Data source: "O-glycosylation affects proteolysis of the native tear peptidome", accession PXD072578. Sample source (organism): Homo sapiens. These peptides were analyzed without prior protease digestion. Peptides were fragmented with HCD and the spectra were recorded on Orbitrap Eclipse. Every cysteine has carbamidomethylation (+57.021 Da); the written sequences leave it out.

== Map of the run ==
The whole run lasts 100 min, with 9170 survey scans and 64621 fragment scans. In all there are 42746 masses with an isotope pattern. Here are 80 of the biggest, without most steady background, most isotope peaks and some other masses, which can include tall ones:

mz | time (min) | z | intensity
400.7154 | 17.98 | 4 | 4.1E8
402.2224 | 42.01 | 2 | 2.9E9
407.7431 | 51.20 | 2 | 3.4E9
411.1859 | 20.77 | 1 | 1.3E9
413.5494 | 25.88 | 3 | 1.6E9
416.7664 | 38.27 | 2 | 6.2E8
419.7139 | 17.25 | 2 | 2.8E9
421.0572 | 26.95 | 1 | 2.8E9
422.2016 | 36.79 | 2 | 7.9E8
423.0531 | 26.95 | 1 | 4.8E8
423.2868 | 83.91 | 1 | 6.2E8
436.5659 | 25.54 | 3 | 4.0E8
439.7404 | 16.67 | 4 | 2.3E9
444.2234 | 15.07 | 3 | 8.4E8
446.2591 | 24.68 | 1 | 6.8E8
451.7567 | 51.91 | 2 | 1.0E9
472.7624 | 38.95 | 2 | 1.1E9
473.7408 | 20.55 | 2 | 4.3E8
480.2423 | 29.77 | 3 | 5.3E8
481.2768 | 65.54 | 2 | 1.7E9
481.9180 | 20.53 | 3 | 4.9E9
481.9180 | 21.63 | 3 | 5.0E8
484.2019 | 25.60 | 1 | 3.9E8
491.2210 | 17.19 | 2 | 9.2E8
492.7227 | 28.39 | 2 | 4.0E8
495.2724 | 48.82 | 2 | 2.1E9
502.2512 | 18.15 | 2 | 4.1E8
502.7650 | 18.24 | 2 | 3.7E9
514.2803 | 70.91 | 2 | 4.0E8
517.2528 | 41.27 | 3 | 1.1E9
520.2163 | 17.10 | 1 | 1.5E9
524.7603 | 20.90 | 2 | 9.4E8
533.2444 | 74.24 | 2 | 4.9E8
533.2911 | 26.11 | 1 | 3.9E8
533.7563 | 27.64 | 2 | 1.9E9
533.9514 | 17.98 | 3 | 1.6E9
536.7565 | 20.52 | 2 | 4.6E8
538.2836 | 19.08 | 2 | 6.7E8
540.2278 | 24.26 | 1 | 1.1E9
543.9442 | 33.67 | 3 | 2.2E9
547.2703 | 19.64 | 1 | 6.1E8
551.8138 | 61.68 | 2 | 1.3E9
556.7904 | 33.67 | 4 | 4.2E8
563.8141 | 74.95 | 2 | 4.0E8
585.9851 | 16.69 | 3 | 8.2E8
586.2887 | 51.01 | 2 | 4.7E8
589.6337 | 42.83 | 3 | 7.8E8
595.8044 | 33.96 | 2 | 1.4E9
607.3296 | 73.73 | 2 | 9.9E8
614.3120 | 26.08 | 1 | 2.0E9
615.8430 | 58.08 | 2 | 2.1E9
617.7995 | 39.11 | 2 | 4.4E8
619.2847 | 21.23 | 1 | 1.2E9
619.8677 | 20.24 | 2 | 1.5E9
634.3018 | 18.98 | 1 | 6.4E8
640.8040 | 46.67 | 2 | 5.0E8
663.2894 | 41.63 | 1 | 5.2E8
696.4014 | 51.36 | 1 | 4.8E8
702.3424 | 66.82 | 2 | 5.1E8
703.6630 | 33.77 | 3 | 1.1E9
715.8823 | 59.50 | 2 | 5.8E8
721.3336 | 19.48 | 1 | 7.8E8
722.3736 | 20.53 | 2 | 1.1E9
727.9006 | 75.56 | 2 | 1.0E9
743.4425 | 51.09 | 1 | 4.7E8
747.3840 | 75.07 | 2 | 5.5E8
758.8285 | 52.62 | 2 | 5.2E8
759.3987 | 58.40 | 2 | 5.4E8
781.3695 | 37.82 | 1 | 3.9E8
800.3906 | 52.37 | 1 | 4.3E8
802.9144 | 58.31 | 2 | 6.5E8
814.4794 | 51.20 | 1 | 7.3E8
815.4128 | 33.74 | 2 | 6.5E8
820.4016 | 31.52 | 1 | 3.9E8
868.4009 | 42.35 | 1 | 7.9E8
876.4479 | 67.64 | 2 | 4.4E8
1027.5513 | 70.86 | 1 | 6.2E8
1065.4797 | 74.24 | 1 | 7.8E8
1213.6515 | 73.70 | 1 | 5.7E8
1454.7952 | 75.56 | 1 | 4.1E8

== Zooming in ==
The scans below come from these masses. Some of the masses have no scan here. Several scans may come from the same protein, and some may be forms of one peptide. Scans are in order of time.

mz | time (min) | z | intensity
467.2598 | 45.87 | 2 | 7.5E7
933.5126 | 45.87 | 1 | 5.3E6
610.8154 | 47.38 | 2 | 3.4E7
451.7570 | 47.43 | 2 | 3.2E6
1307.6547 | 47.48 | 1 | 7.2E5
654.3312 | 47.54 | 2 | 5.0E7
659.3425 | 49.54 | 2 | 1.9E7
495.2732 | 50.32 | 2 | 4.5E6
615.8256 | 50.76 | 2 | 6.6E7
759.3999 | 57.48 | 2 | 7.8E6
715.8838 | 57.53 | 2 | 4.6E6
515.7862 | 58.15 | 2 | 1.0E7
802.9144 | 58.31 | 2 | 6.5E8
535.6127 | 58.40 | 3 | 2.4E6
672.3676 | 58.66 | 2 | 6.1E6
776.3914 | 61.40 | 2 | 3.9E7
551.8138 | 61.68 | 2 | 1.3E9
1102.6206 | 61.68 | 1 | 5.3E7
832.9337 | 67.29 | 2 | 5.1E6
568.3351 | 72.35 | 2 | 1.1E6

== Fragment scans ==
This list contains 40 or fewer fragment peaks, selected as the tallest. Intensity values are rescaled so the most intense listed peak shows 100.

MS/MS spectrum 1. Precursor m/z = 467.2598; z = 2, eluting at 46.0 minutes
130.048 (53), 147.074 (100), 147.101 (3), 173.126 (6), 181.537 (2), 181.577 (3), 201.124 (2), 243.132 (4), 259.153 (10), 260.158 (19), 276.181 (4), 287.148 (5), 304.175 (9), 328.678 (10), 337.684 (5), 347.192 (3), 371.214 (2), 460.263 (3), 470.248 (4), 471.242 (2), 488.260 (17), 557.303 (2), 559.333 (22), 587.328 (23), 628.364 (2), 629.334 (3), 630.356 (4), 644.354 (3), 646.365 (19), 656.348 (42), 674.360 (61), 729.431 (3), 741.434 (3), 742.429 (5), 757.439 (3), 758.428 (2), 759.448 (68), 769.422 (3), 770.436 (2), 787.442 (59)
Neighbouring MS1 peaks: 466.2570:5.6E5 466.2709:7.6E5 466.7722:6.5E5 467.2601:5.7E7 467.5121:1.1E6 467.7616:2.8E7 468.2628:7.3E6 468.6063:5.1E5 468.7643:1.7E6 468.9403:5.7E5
Matched peaks: 130.048 (y1-NH3) | 147.074 (y1) | 173.126 (internal SL-CO) | 201.124 (internal SL) | 243.132 (y2-NH3) | 260.158 (y2) | 276.181 (a2) | 287.148 (b2-NH3) | 304.175 (b2) | 328.678 (b6-H2O 2+) | 337.684 (b6 2+) | 347.192 (y3) | 460.263 (a4) | 470.248 (b4-H2O) | 488.260 (b4) | 559.333 (a5) | 587.328 (b5) | 646.365 (a6) | 656.348 (b6-H2O) | 674.360 (b6) | 759.448 (a7) | 769.422 (b7-H2O) | 787.442 (b7)
Interpretation: RFPSVSLQ
Match probability: 99%

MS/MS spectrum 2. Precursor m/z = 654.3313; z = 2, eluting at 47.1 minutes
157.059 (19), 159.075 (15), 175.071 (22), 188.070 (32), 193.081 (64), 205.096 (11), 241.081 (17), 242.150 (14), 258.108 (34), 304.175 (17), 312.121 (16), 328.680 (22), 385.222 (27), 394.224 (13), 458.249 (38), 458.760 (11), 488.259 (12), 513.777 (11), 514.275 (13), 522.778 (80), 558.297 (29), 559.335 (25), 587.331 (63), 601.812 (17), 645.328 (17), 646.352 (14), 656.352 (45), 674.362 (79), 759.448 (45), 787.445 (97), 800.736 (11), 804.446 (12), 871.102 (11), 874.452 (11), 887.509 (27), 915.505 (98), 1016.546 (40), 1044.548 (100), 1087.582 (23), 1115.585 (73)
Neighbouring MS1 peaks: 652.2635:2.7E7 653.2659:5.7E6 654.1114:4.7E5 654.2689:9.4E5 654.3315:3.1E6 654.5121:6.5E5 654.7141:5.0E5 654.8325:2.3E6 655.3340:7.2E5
Relative to scan 1, this peptide measures about 374.14 Da heavier. The peaks in common include that scan's b2, b4, b5, b6 and b7.
Matched peaks: 159.075 (internal AS) | 175.071 (y2-H2O) | 193.081 (y2) | 242.150 (internal LQ) | 258.108 (internal QE) | 304.175 (b2) | 328.680 (b6-H2O 2+) | 385.222 (b7-H2O 2+) | 394.224 (b7 2+) | 488.259 (b4) | 513.777 (b9-H2O 2+) | 514.275 (b9-H2O 2+ isotope) | 522.778 (b9 2+) | 558.297 (b10 2+) | 559.335 (a5) | 587.331 (b5) | 601.812 (b11 2+) | 645.328 (precursor-H2O 2+) | 656.352 (b6-H2O) | 674.362 (b6) | 759.448 (a7) | 787.445 (b7) | 887.509 (a8) | 915.505 (b8) | 1016.546 (a9) | 1044.548 (b9) | 1087.582 (a10) | 1115.585 (b10)
Interpretation: RFPSVSLQEASS
Match probability: 99%

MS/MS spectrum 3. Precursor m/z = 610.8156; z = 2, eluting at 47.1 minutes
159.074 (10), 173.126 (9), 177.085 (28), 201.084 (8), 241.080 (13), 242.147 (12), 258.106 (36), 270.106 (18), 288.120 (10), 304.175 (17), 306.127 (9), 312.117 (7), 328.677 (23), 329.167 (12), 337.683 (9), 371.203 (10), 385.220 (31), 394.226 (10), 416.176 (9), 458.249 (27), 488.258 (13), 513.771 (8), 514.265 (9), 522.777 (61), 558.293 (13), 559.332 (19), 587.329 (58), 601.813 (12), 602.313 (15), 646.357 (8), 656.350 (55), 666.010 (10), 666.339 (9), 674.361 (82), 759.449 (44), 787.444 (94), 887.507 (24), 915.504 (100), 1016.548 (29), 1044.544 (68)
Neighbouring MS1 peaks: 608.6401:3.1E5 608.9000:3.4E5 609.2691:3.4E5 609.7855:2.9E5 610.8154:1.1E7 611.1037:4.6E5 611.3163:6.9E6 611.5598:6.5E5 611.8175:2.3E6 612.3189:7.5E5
Compared with scan 2, this peptide measures about 87.03 Da lighter. The peaks in common include that scan's b5, b6, b7, b7 2+, b8, b9, b9 2+ and b10 2+.
Matched peaks: 159.074 (y2-H2O) | 177.085 (y2) | 242.147 (internal LQ) | 258.106 (internal QE) | 288.120 (y3-H2O) | 304.175 (b2) | 306.127 (y3) | 328.677 (b6-H2O 2+) | 329.167 (b6-NH3 2+) | 337.683 (b6 2+) | 385.220 (b7-H2O 2+) | 394.226 (b7 2+) | 416.176 (y4-H2O) | 458.249 (b8 2+) | 488.258 (b4) | 513.771 (b9-H2O 2+) | 514.265 (b9-NH3 2+) | 522.777 (b9 2+) | 558.293 (b10 2+) | 559.332 (a5) | 587.329 (b5) | 601.813 (precursor-H2O 2+) | 602.313 (precursor-NH3 2+) | 656.350 (b6-H2O) | 674.361 (b6) | 759.449 (a7) | 787.444 (b7) | 887.507 (a8) | 915.504 (b8) | 1016.548 (a9) | 1044.544 (b9)
Interpretation: RFPSVSLQEAS
Match probability: 99%

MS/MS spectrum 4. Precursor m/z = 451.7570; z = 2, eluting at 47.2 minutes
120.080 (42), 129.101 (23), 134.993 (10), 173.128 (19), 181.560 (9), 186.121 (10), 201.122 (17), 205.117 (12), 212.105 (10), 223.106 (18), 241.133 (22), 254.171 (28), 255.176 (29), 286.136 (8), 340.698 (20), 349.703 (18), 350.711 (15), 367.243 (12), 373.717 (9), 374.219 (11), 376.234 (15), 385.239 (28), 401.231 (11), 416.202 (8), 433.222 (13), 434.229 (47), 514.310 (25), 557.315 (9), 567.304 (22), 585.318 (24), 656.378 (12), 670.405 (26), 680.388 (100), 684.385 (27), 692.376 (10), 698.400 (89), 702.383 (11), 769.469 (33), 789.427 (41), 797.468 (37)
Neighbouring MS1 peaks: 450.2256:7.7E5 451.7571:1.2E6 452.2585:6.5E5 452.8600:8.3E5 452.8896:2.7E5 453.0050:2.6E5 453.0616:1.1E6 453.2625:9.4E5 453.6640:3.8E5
Matched peaks: 120.080 (imm. F) | 205.117 (y2) | 340.698 (b6-H2O 2+) | 349.703 (b6 2+) | 367.243 (b3) | 401.231 (internal PRF) | 514.310 (b4) | 585.318 (internal PRFPS) | 670.405 (a6) | 680.388 (b6-H2O) | 684.385 (internal PRFPSV) | 692.376 (y6) | 698.400 (b6) | 769.469 (a7) | 789.427 (y7) | 797.468 (b7)
Interpretation: LPRFPSVS
Match probability: 95%

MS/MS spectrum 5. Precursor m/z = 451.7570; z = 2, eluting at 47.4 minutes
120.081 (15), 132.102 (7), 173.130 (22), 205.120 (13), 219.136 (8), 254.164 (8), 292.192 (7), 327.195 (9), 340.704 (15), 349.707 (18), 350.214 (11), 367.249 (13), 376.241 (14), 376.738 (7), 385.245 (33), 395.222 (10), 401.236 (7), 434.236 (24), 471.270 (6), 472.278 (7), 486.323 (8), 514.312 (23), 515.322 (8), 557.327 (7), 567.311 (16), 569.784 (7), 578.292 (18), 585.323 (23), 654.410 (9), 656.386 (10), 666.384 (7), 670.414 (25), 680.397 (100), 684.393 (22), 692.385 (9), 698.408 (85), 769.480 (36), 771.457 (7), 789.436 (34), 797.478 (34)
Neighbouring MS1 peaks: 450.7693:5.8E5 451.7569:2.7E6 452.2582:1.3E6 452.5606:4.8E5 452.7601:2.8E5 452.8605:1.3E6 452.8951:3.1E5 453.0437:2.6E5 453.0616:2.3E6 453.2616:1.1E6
The same precursor as scan 4 and at about the same time. The peaks in common include scan 4's b3, b6, b6 2+, b7, y2, y6 and y7.
Matched peaks: 120.081 (imm. F) | 205.120 (y2) | 254.164 (internal PR) | 340.704 (b6-H2O 2+) | 349.707 (b6 2+) | 367.249 (b3) | 395.222 (y7 2+) | 401.236 (internal PRF) | 585.323 (internal PRFPS) | 670.414 (a6) | 680.397 (b6-H2O) | 684.393 (internal PRFPSV) | 692.385 (y6) | 698.408 (b6) | 769.480 (a7) | 789.436 (y7) | 797.478 (b7)
Interpretation: LPRFPSVS
Match probability: 95%

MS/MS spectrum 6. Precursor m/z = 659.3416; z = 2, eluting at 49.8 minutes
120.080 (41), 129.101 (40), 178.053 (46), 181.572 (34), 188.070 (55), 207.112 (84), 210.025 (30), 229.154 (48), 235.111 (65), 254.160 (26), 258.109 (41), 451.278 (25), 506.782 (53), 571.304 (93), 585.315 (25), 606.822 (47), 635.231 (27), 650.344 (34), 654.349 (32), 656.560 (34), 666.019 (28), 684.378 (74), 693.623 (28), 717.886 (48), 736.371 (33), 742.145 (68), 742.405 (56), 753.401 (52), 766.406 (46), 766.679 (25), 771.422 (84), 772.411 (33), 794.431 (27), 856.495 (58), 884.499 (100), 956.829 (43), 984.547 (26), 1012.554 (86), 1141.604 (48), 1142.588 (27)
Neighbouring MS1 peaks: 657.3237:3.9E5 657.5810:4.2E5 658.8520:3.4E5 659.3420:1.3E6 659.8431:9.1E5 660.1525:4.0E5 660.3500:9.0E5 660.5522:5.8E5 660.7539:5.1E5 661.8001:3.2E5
Against scan 3, the neutral mass is about 97.05 Da heavier. Moved by the same mass: scan 3's b4 to 585.315 (b5 here), b5 to 684.378 (b6 here), b6 to 771.422 (b7 here), b7 to 884.499 (b8 here), b8 to 1012.554 (b9 here).
Matched peaks: 120.080 (imm. F) | 254.160 (b2) | 258.109 (internal QE) | 506.782 (b9 2+) | 571.304 (b10 2+) | 585.315 (b5) | 606.822 (b11 2+) | 650.344 (precursor-H2O 2+) | 684.378 (b6) | 753.401 (b7-H2O) | 771.422 (b7) | 884.499 (b8) | 1012.554 (b9) | 1141.604 (b10)
Interpretation: PRFPSVSLQEAS
Match probability: 99%

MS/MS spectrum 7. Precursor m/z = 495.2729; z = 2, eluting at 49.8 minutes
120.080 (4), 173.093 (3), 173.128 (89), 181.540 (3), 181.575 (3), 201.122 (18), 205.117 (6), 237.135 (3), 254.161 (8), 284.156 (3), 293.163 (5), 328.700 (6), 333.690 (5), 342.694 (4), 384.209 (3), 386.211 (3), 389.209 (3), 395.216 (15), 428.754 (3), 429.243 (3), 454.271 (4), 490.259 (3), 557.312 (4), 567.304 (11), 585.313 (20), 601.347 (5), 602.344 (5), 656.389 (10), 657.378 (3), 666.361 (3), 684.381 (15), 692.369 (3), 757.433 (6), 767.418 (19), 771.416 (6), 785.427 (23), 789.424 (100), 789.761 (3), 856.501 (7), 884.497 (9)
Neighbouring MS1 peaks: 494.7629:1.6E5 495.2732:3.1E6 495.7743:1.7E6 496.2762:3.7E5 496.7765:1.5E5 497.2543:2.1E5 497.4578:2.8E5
Compared with scan 4, this peptide measures about 87.03 Da heavier. Shared peaks include that scan's y2, y6 and y7. Shifted by that mass: that scan's b3 to 454.271 (b4 here), b4 to 601.347 (b5 here), b6 to 785.427 (b7 here), b7 to 884.497 (b8 here).
Matched peaks: 120.080 (imm. F) | 173.128 (a2) | 201.122 (b2) | 205.117 (y2) | 254.161 (internal PR) | 384.209 (b7-H2O 2+) | 386.211 (y7-H2O 2+) | 395.216 (y7 2+) | 454.271 (b4) | 585.313 (internal PRFPS) | 601.347 (b5) | 684.381 (internal PRFPSV) | 692.369 (y6) | 757.433 (a7) | 767.418 (b7-H2O) | 771.416 (y7-H2O) | 785.427 (b7) | 789.424 (y7) | 856.501 (a8) | 884.497 (b8)
Interpretation: SLPRFPSVS
Match probability: 99%

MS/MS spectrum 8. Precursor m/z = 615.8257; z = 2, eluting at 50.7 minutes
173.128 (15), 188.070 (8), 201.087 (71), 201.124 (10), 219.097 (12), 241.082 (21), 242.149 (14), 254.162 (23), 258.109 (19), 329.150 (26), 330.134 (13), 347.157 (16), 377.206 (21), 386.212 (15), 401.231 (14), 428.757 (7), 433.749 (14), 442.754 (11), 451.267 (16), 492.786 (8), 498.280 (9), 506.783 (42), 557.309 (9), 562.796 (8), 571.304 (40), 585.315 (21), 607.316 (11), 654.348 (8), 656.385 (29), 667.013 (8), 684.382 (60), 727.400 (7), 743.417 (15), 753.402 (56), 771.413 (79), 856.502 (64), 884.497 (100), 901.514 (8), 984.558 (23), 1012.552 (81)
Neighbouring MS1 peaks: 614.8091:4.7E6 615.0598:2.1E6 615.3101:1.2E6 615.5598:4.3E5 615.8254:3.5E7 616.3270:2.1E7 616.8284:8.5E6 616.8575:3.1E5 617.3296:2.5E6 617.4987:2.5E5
Relative to scan 6, this peptide measures about 87.03 Da lighter. Shared peaks include that scan's b2, b5, b6, b7, b8, b9, b9 2+ and b10 2+.
Matched peaks: 173.128 (internal SL-CO) | 201.087 (y2-H2O) | 201.124 (internal SL) | 219.097 (y2) | 242.149 (internal LQ) | 254.162 (b2) | 258.109 (internal QE) | 329.150 (y3-H2O) | 330.134 (y3-NH3) | 347.157 (y3) | 377.206 (b7-H2O 2+) | 386.212 (b7 2+) | 401.231 (b3) | 433.749 (b8-H2O 2+) | 442.754 (b8 2+) | 498.280 (b4) | 506.783 (b9 2+) | 562.796 (b10-NH3 2+) | 571.304 (b10 2+) | 585.315 (b5) | 607.316 (precursor-NH3 2+) | 656.385 (a6) | 684.382 (b6) | 743.417 (a7) | 753.402 (b7-H2O) | 771.413 (b7) | 856.502 (a8) | 884.497 (b8) | 984.558 (a9) | 1012.552 (b9)
Interpretation: PRFPSVSLQEA
Match probability: 99%

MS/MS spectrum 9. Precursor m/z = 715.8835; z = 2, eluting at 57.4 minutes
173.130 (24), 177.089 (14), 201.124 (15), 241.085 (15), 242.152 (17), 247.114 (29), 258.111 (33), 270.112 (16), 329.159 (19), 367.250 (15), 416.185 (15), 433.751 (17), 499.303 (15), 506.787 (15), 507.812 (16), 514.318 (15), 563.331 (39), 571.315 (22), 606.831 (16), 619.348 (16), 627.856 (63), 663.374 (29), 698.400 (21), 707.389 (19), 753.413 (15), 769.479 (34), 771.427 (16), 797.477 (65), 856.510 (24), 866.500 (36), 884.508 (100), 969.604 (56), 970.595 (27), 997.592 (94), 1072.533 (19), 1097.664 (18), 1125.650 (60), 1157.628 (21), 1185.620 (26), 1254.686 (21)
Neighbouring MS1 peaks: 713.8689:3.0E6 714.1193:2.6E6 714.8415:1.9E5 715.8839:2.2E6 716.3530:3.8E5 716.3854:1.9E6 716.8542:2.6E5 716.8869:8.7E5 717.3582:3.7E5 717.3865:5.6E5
Relative to scan 6, this peptide measures about 113.08 Da heavier. Moved by the same mass: that scan's b2 to 367.250 (b3 here), b5 to 698.400 (b6 here), b6 to 797.477 (b7 here), b7 to 884.508 (b8 here), b8 to 997.592 (b9 here).
Matched peaks: 173.130 (internal SL-CO) | 177.089 (y2) | 201.124 (internal SL) | 242.152 (internal LQ) | 258.111 (internal QE) | 367.250 (b3) | 416.185 (y4-H2O) | 433.751 (b8-H2O 2+) | 499.303 (b9 2+) | 514.318 (b4) | 563.331 (b10 2+) | 619.348 (b11-NH3 2+) | 627.856 (b11 2+) | 663.374 (b12 2+) | 698.400 (b6) | 707.389 (precursor-NH3 2+) | 769.479 (a7) | 797.477 (b7) | 856.510 (a8) | 866.500 (b8-H2O) | 884.508 (b8) | 969.604 (a9) | 997.592 (b9) | 1097.664 (a10) | 1125.650 (b10) | 1254.686 (b11)
Interpretation: LPRFPSVSLQEAS
Match probability: 99%

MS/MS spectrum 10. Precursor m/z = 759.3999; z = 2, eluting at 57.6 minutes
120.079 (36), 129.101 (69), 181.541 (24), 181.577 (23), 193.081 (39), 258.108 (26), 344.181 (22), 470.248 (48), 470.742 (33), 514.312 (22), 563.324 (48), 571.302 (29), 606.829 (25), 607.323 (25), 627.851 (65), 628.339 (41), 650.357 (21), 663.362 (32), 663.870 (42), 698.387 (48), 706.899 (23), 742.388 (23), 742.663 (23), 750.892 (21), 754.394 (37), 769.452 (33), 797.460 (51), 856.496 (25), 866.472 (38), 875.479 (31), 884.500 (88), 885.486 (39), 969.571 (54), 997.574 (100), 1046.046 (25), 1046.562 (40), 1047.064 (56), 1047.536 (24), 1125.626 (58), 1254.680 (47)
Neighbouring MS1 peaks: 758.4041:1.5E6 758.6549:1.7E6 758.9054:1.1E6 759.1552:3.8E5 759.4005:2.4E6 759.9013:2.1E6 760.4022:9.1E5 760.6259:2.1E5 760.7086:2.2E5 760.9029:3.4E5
Compared with scan 9, the neutral mass is about 87.03 Da heavier. Shared peaks include that scan's b7, b8, b9, b10, b10 2+, b11, b11 2+ and b12 2+.
Matched peaks: 120.079 (imm. F) | 193.081 (y2) | 258.108 (internal QE) | 514.312 (b4) | 563.324 (b10 2+) | 627.851 (b11 2+) | 663.362 (b12 2+) | 698.387 (b6) | 750.892 (precursor-NH3 2+) | 797.460 (b7) | 856.496 (a8) | 866.472 (b8-H2O) | 884.500 (b8) | 997.574 (b9) | 1125.626 (b10) | 1254.680 (b11)
Interpretation: LPRFPSVSLQEASS
Match probability: 99%

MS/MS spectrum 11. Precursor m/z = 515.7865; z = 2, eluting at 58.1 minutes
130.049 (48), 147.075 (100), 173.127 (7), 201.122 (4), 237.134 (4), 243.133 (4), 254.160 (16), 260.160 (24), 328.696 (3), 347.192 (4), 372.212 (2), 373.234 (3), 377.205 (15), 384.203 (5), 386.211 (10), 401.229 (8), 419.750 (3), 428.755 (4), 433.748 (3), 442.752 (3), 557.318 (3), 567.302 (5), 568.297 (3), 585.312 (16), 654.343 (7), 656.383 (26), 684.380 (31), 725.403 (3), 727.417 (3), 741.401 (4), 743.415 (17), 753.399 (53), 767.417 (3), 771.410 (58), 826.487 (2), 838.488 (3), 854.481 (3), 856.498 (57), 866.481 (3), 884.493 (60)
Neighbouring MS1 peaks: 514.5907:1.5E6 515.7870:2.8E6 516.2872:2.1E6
Against scan 1, this peptide measures about 97.05 Da heavier. Recurring here: that scan's y1, y2 and y3. Shifted by that mass, divided by the ion's charge: that scan's b2 to 401.229 (b3 here), b4 to 585.312 (b5 here), b5 to 684.380 (b6 here), b6 to 771.410 (b7 here), b6 2+ to 386.211 (b7 2+ here).
Matched peaks: 130.049 (y1-NH3) | 147.075 (y1) | 173.127 (internal SL-CO) | 201.122 (internal SL) | 237.134 (b2-NH3) | 243.133 (y2-NH3) | 254.160 (b2) | 260.160 (y2) | 347.192 (y3) | 373.234 (a3) | 377.205 (b7-H2O 2+) | 384.203 (b3-NH3) | 386.211 (b7 2+) | 401.229 (b3) | 433.748 (b8-H2O 2+) | 442.752 (b8 2+) | 557.318 (a5) | 567.302 (b5-H2O) | 585.312 (b5) | 656.383 (a6) | 684.380 (b6) | 743.415 (a7) | 753.399 (b7-H2O) | 771.410 (b7) | 856.498 (a8) | 866.481 (b8-H2O) | 884.493 (b8)
Interpretation: PRFPSVSLQ
Match probability: 99%

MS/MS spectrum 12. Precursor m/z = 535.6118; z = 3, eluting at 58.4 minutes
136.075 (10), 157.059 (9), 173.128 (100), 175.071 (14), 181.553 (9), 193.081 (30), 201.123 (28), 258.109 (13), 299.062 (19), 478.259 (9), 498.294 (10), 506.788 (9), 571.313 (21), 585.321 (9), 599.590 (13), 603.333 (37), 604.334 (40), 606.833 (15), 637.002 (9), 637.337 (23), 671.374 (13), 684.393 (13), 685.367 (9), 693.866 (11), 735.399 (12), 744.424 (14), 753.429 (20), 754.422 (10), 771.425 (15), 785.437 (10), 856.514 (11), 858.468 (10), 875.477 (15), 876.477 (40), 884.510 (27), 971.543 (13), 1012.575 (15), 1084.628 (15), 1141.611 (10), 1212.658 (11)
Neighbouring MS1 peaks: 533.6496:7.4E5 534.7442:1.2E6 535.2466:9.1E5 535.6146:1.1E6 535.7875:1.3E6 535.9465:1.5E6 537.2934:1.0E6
Compared with scan 10, the neutral mass is about 87.03 Da heavier. Shared peaks include that scan's y2. Moved by the same mass, divided by the ion's charge: that scan's b8 to 971.543 (b9 here), b10 to 1212.658 (b11 here), b10 2+ to 606.833 (b11 2+ here), b11 2+ to 671.374 (b12 2+ here).
Matched peaks: 173.128 (a2) | 175.071 (y2-H2O) | 193.081 (y2) | 201.123 (b2) | 585.321 (internal PRFPS) | 606.833 (b11 2+) | 671.374 (b12 2+) | 684.393 (internal PRFPSV) | 693.866 (y13-H2O 2+) | 785.437 (b7) | 856.514 (a8) | 884.510 (b8) | 971.543 (b9) | 1084.628 (b10) | 1212.658 (b11)
Interpretation: SLPRFPSVSLQEASS
Match probability: 99%

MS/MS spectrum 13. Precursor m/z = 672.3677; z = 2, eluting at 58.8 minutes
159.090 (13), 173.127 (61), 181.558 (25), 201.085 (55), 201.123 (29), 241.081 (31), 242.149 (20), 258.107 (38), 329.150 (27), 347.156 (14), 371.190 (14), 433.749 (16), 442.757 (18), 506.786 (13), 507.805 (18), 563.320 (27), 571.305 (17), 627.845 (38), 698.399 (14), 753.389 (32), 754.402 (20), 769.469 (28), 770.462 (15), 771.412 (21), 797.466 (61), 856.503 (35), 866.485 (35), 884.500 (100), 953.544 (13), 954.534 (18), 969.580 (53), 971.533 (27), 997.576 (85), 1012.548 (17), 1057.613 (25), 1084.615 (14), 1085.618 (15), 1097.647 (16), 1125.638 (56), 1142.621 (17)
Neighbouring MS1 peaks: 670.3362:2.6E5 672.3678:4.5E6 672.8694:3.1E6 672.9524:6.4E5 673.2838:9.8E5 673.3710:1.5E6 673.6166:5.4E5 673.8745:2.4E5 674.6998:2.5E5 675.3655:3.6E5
Relative to scan 9, this peptide measures about 87.03 Da lighter. Recurring here: scan 9's b6, b7, b8, b9, b10, b10 2+ and b11 2+.
Matched peaks: 173.127 (internal SL-CO) | 201.085 (y2-H2O) | 201.123 (internal SL) | 242.149 (internal LQ) | 258.107 (internal QE) | 329.150 (y3-H2O) | 347.156 (y3) | 371.190 (internal LQE) | 433.749 (b8-H2O 2+) | 442.757 (b8 2+) | 563.320 (b10 2+) | 627.845 (b11 2+) | 698.399 (b6) | 769.469 (a7) | 797.466 (b7) | 856.503 (a8) | 866.485 (b8-H2O) | 884.500 (b8) | 969.580 (a9) | 997.576 (b9) | 1097.647 (a10) | 1125.638 (b10)
Interpretation: LPRFPSVSLQEA
Match probability: 99%

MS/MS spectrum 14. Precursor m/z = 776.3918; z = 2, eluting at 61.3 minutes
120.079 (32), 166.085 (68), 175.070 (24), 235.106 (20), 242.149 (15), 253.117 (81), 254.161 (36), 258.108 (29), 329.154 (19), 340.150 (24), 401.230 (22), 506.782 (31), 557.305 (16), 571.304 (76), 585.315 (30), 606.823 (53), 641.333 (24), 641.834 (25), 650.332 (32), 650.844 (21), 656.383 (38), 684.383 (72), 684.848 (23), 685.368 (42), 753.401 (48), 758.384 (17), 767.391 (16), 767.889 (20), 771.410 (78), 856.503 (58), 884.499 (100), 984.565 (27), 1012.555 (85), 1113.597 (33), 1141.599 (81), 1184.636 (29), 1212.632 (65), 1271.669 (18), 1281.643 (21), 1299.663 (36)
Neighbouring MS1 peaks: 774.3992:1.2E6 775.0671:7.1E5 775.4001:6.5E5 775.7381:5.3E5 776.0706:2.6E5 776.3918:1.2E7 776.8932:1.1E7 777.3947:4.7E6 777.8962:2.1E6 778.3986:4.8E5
Relative to scan 6, the neutral mass is about 234.10 Da heavier. The peaks in common include that scan's b6, b7, b8, b9, b9 2+, b10, b10 2+ and b11 2+.
Matched peaks: 120.079 (imm. F) | 166.085 (y1) | 175.070 (internal SS) | 235.106 (y2-H2O) | 242.149 (internal LQ) | 253.117 (y2) | 254.161 (b2) | 258.108 (internal QE) | 340.150 (y3) | 401.230 (b3) | 506.782 (b9 2+) | 571.304 (b10 2+) | 585.315 (b5) | 606.823 (b11 2+) | 641.333 (b12-H2O 2+) | 641.834 (b12-H2O 2+ isotope) | 650.332 (b12 2+) | 656.383 (a6) | 684.383 (b6) | 684.848 (b13-H2O 2+) | 753.401 (b7-H2O) | 767.391 (precursor-H2O 2+) | 767.889 (precursor-H2O 2+ isotope) | 771.410 (b7) | 856.503 (a8) | 884.499 (b8) | 984.565 (a9) | 1012.555 (b9) | 1113.597 (a10) | 1141.599 (b10) | 1184.636 (a11) | 1212.632 (b11) | 1271.669 (a12) | 1281.643 (b12-H2O) | 1299.663 (b12)
Interpretation: PRFPSVSLQEASSF
Match probability: 99%

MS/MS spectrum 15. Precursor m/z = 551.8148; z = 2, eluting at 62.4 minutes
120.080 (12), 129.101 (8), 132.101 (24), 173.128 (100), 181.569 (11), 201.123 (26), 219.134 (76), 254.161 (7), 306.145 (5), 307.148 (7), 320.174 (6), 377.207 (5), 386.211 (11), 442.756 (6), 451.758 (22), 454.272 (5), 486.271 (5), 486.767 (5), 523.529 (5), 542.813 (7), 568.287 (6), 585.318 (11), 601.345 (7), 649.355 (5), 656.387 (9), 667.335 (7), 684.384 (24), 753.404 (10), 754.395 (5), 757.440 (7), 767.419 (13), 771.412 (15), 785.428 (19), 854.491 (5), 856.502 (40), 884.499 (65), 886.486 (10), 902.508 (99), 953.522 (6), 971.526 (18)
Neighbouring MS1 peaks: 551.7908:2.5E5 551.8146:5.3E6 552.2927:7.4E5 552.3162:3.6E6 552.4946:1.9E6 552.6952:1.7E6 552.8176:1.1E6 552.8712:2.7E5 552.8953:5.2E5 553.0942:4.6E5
Compared with scan 7, the neutral mass is about 113.08 Da heavier. Shared peaks include scan 7's b2, b4, b5, b7 and b8. Shifted by that mass, divided by the ion's charge: scan 7's y7 to 902.508 (y8 here), y7 2+ to 451.758 (y8 2+ here).
Matched peaks: 120.080 (imm. F) | 132.101 (y1) | 173.128 (a2) | 201.123 (b2) | 219.134 (y2) | 254.161 (internal PR) | 442.756 (b8 2+) | 451.758 (y8 2+) | 454.272 (b4) | 486.271 (b9 2+) | 542.813 (precursor-H2O 2+) | 601.345 (b5) | 649.355 (y6) | 684.384 (internal PRFPSV) | 757.440 (a7) | 767.419 (b7-H2O) | 785.428 (b7) | 856.502 (a8) | 884.499 (b8) | 902.508 (y8) | 953.522 (b9-H2O) | 971.526 (b9)
Interpretation: SLPRFPSVSL
Match probability: 99%

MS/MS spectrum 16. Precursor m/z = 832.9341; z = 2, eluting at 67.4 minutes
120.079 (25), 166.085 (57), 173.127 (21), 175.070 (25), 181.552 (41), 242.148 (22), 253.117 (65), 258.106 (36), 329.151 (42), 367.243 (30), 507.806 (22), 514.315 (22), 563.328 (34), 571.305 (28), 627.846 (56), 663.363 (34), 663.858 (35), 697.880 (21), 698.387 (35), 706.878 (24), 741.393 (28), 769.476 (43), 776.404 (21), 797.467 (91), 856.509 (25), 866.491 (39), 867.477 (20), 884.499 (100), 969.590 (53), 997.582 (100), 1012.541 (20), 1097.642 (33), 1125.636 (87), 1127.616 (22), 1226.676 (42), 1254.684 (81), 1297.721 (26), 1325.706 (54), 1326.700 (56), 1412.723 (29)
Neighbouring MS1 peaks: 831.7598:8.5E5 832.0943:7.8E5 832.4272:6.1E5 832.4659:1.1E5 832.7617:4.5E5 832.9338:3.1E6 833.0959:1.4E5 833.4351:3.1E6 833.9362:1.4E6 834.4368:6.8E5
Compared with scan 14, the neutral mass is about 113.08 Da heavier. Shared peaks include that scan's y1 and y2. Shifted by that mass: that scan's b2 to 367.243 (b3 here), b3 to 514.315 (b4 here), b5 to 698.387 (b6 here), b6 to 797.467 (b7 here), b7 to 884.499 (b8 here).
Matched peaks: 120.079 (imm. F) | 166.085 (y1) | 175.070 (internal SS) | 242.148 (internal LQ) | 253.117 (y2) | 258.106 (internal QE) | 367.243 (b3) | 514.315 (b4) | 563.328 (b10 2+) | 627.846 (b11 2+) | 663.363 (b12 2+) | 697.880 (b13-H2O 2+) | 698.387 (b6) | 706.878 (b13 2+) | 741.393 (b14-H2O 2+) | 769.476 (a7) | 776.404 (y14 2+) | 797.467 (b7) | 866.491 (b8-H2O) | 867.477 (b8-NH3) | 884.499 (b8) | 969.590 (a9) | 997.582 (b9) | 1097.642 (a10) | 1125.636 (b10) | 1254.684 (b11) | 1297.721 (a12) | 1325.706 (b12) | 1326.700 (b12 isotope)
Interpretation: LPRFPSVSLQEASSF
Match probability: 99%

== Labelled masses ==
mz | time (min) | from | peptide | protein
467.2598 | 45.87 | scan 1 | RFPSVSLQ | PRR4
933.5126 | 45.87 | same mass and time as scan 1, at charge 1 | RFPSVSLQ | PRR4
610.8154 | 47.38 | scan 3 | RFPSVSLQEAS | PRR4
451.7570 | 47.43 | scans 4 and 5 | LPRFPSVS | PRR4
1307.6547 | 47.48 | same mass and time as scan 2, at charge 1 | RFPSVSLQEASS | PRR4
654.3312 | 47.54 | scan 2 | RFPSVSLQEASS | PRR4
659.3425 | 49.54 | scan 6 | PRFPSVSLQEAS | PRR4
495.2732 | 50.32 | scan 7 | SLPRFPSVS | PRR4
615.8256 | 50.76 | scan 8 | PRFPSVSLQEA | PRR4
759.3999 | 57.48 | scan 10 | LPRFPSVSLQEASS | PRR4
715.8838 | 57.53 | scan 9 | LPRFPSVSLQEAS | PRR4
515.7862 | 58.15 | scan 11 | PRFPSVSLQ | PRR4
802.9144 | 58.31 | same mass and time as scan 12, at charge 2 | SLPRFPSVSLQEASS | PRR4
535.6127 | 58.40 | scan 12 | SLPRFPSVSLQEASS | PRR4
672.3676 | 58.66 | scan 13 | LPRFPSVSLQEA | PRR4
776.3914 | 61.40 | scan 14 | PRFPSVSLQEASSF | PRR4
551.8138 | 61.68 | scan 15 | SLPRFPSVSL | PRR4
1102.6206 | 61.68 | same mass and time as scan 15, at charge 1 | SLPRFPSVSL | PRR4
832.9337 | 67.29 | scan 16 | LPRFPSVSLQEASSF | PRR4
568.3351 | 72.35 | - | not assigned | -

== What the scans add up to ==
- Scans 1, 2, 3, 4, 5, 6, 7, 8, 9, 10, 11, 12, 13, 14, 15 and 16: 15 peptides of Proline-rich protein 4 (PRR4, Q16378). These scans cover residues 103-118 of its 134 residues.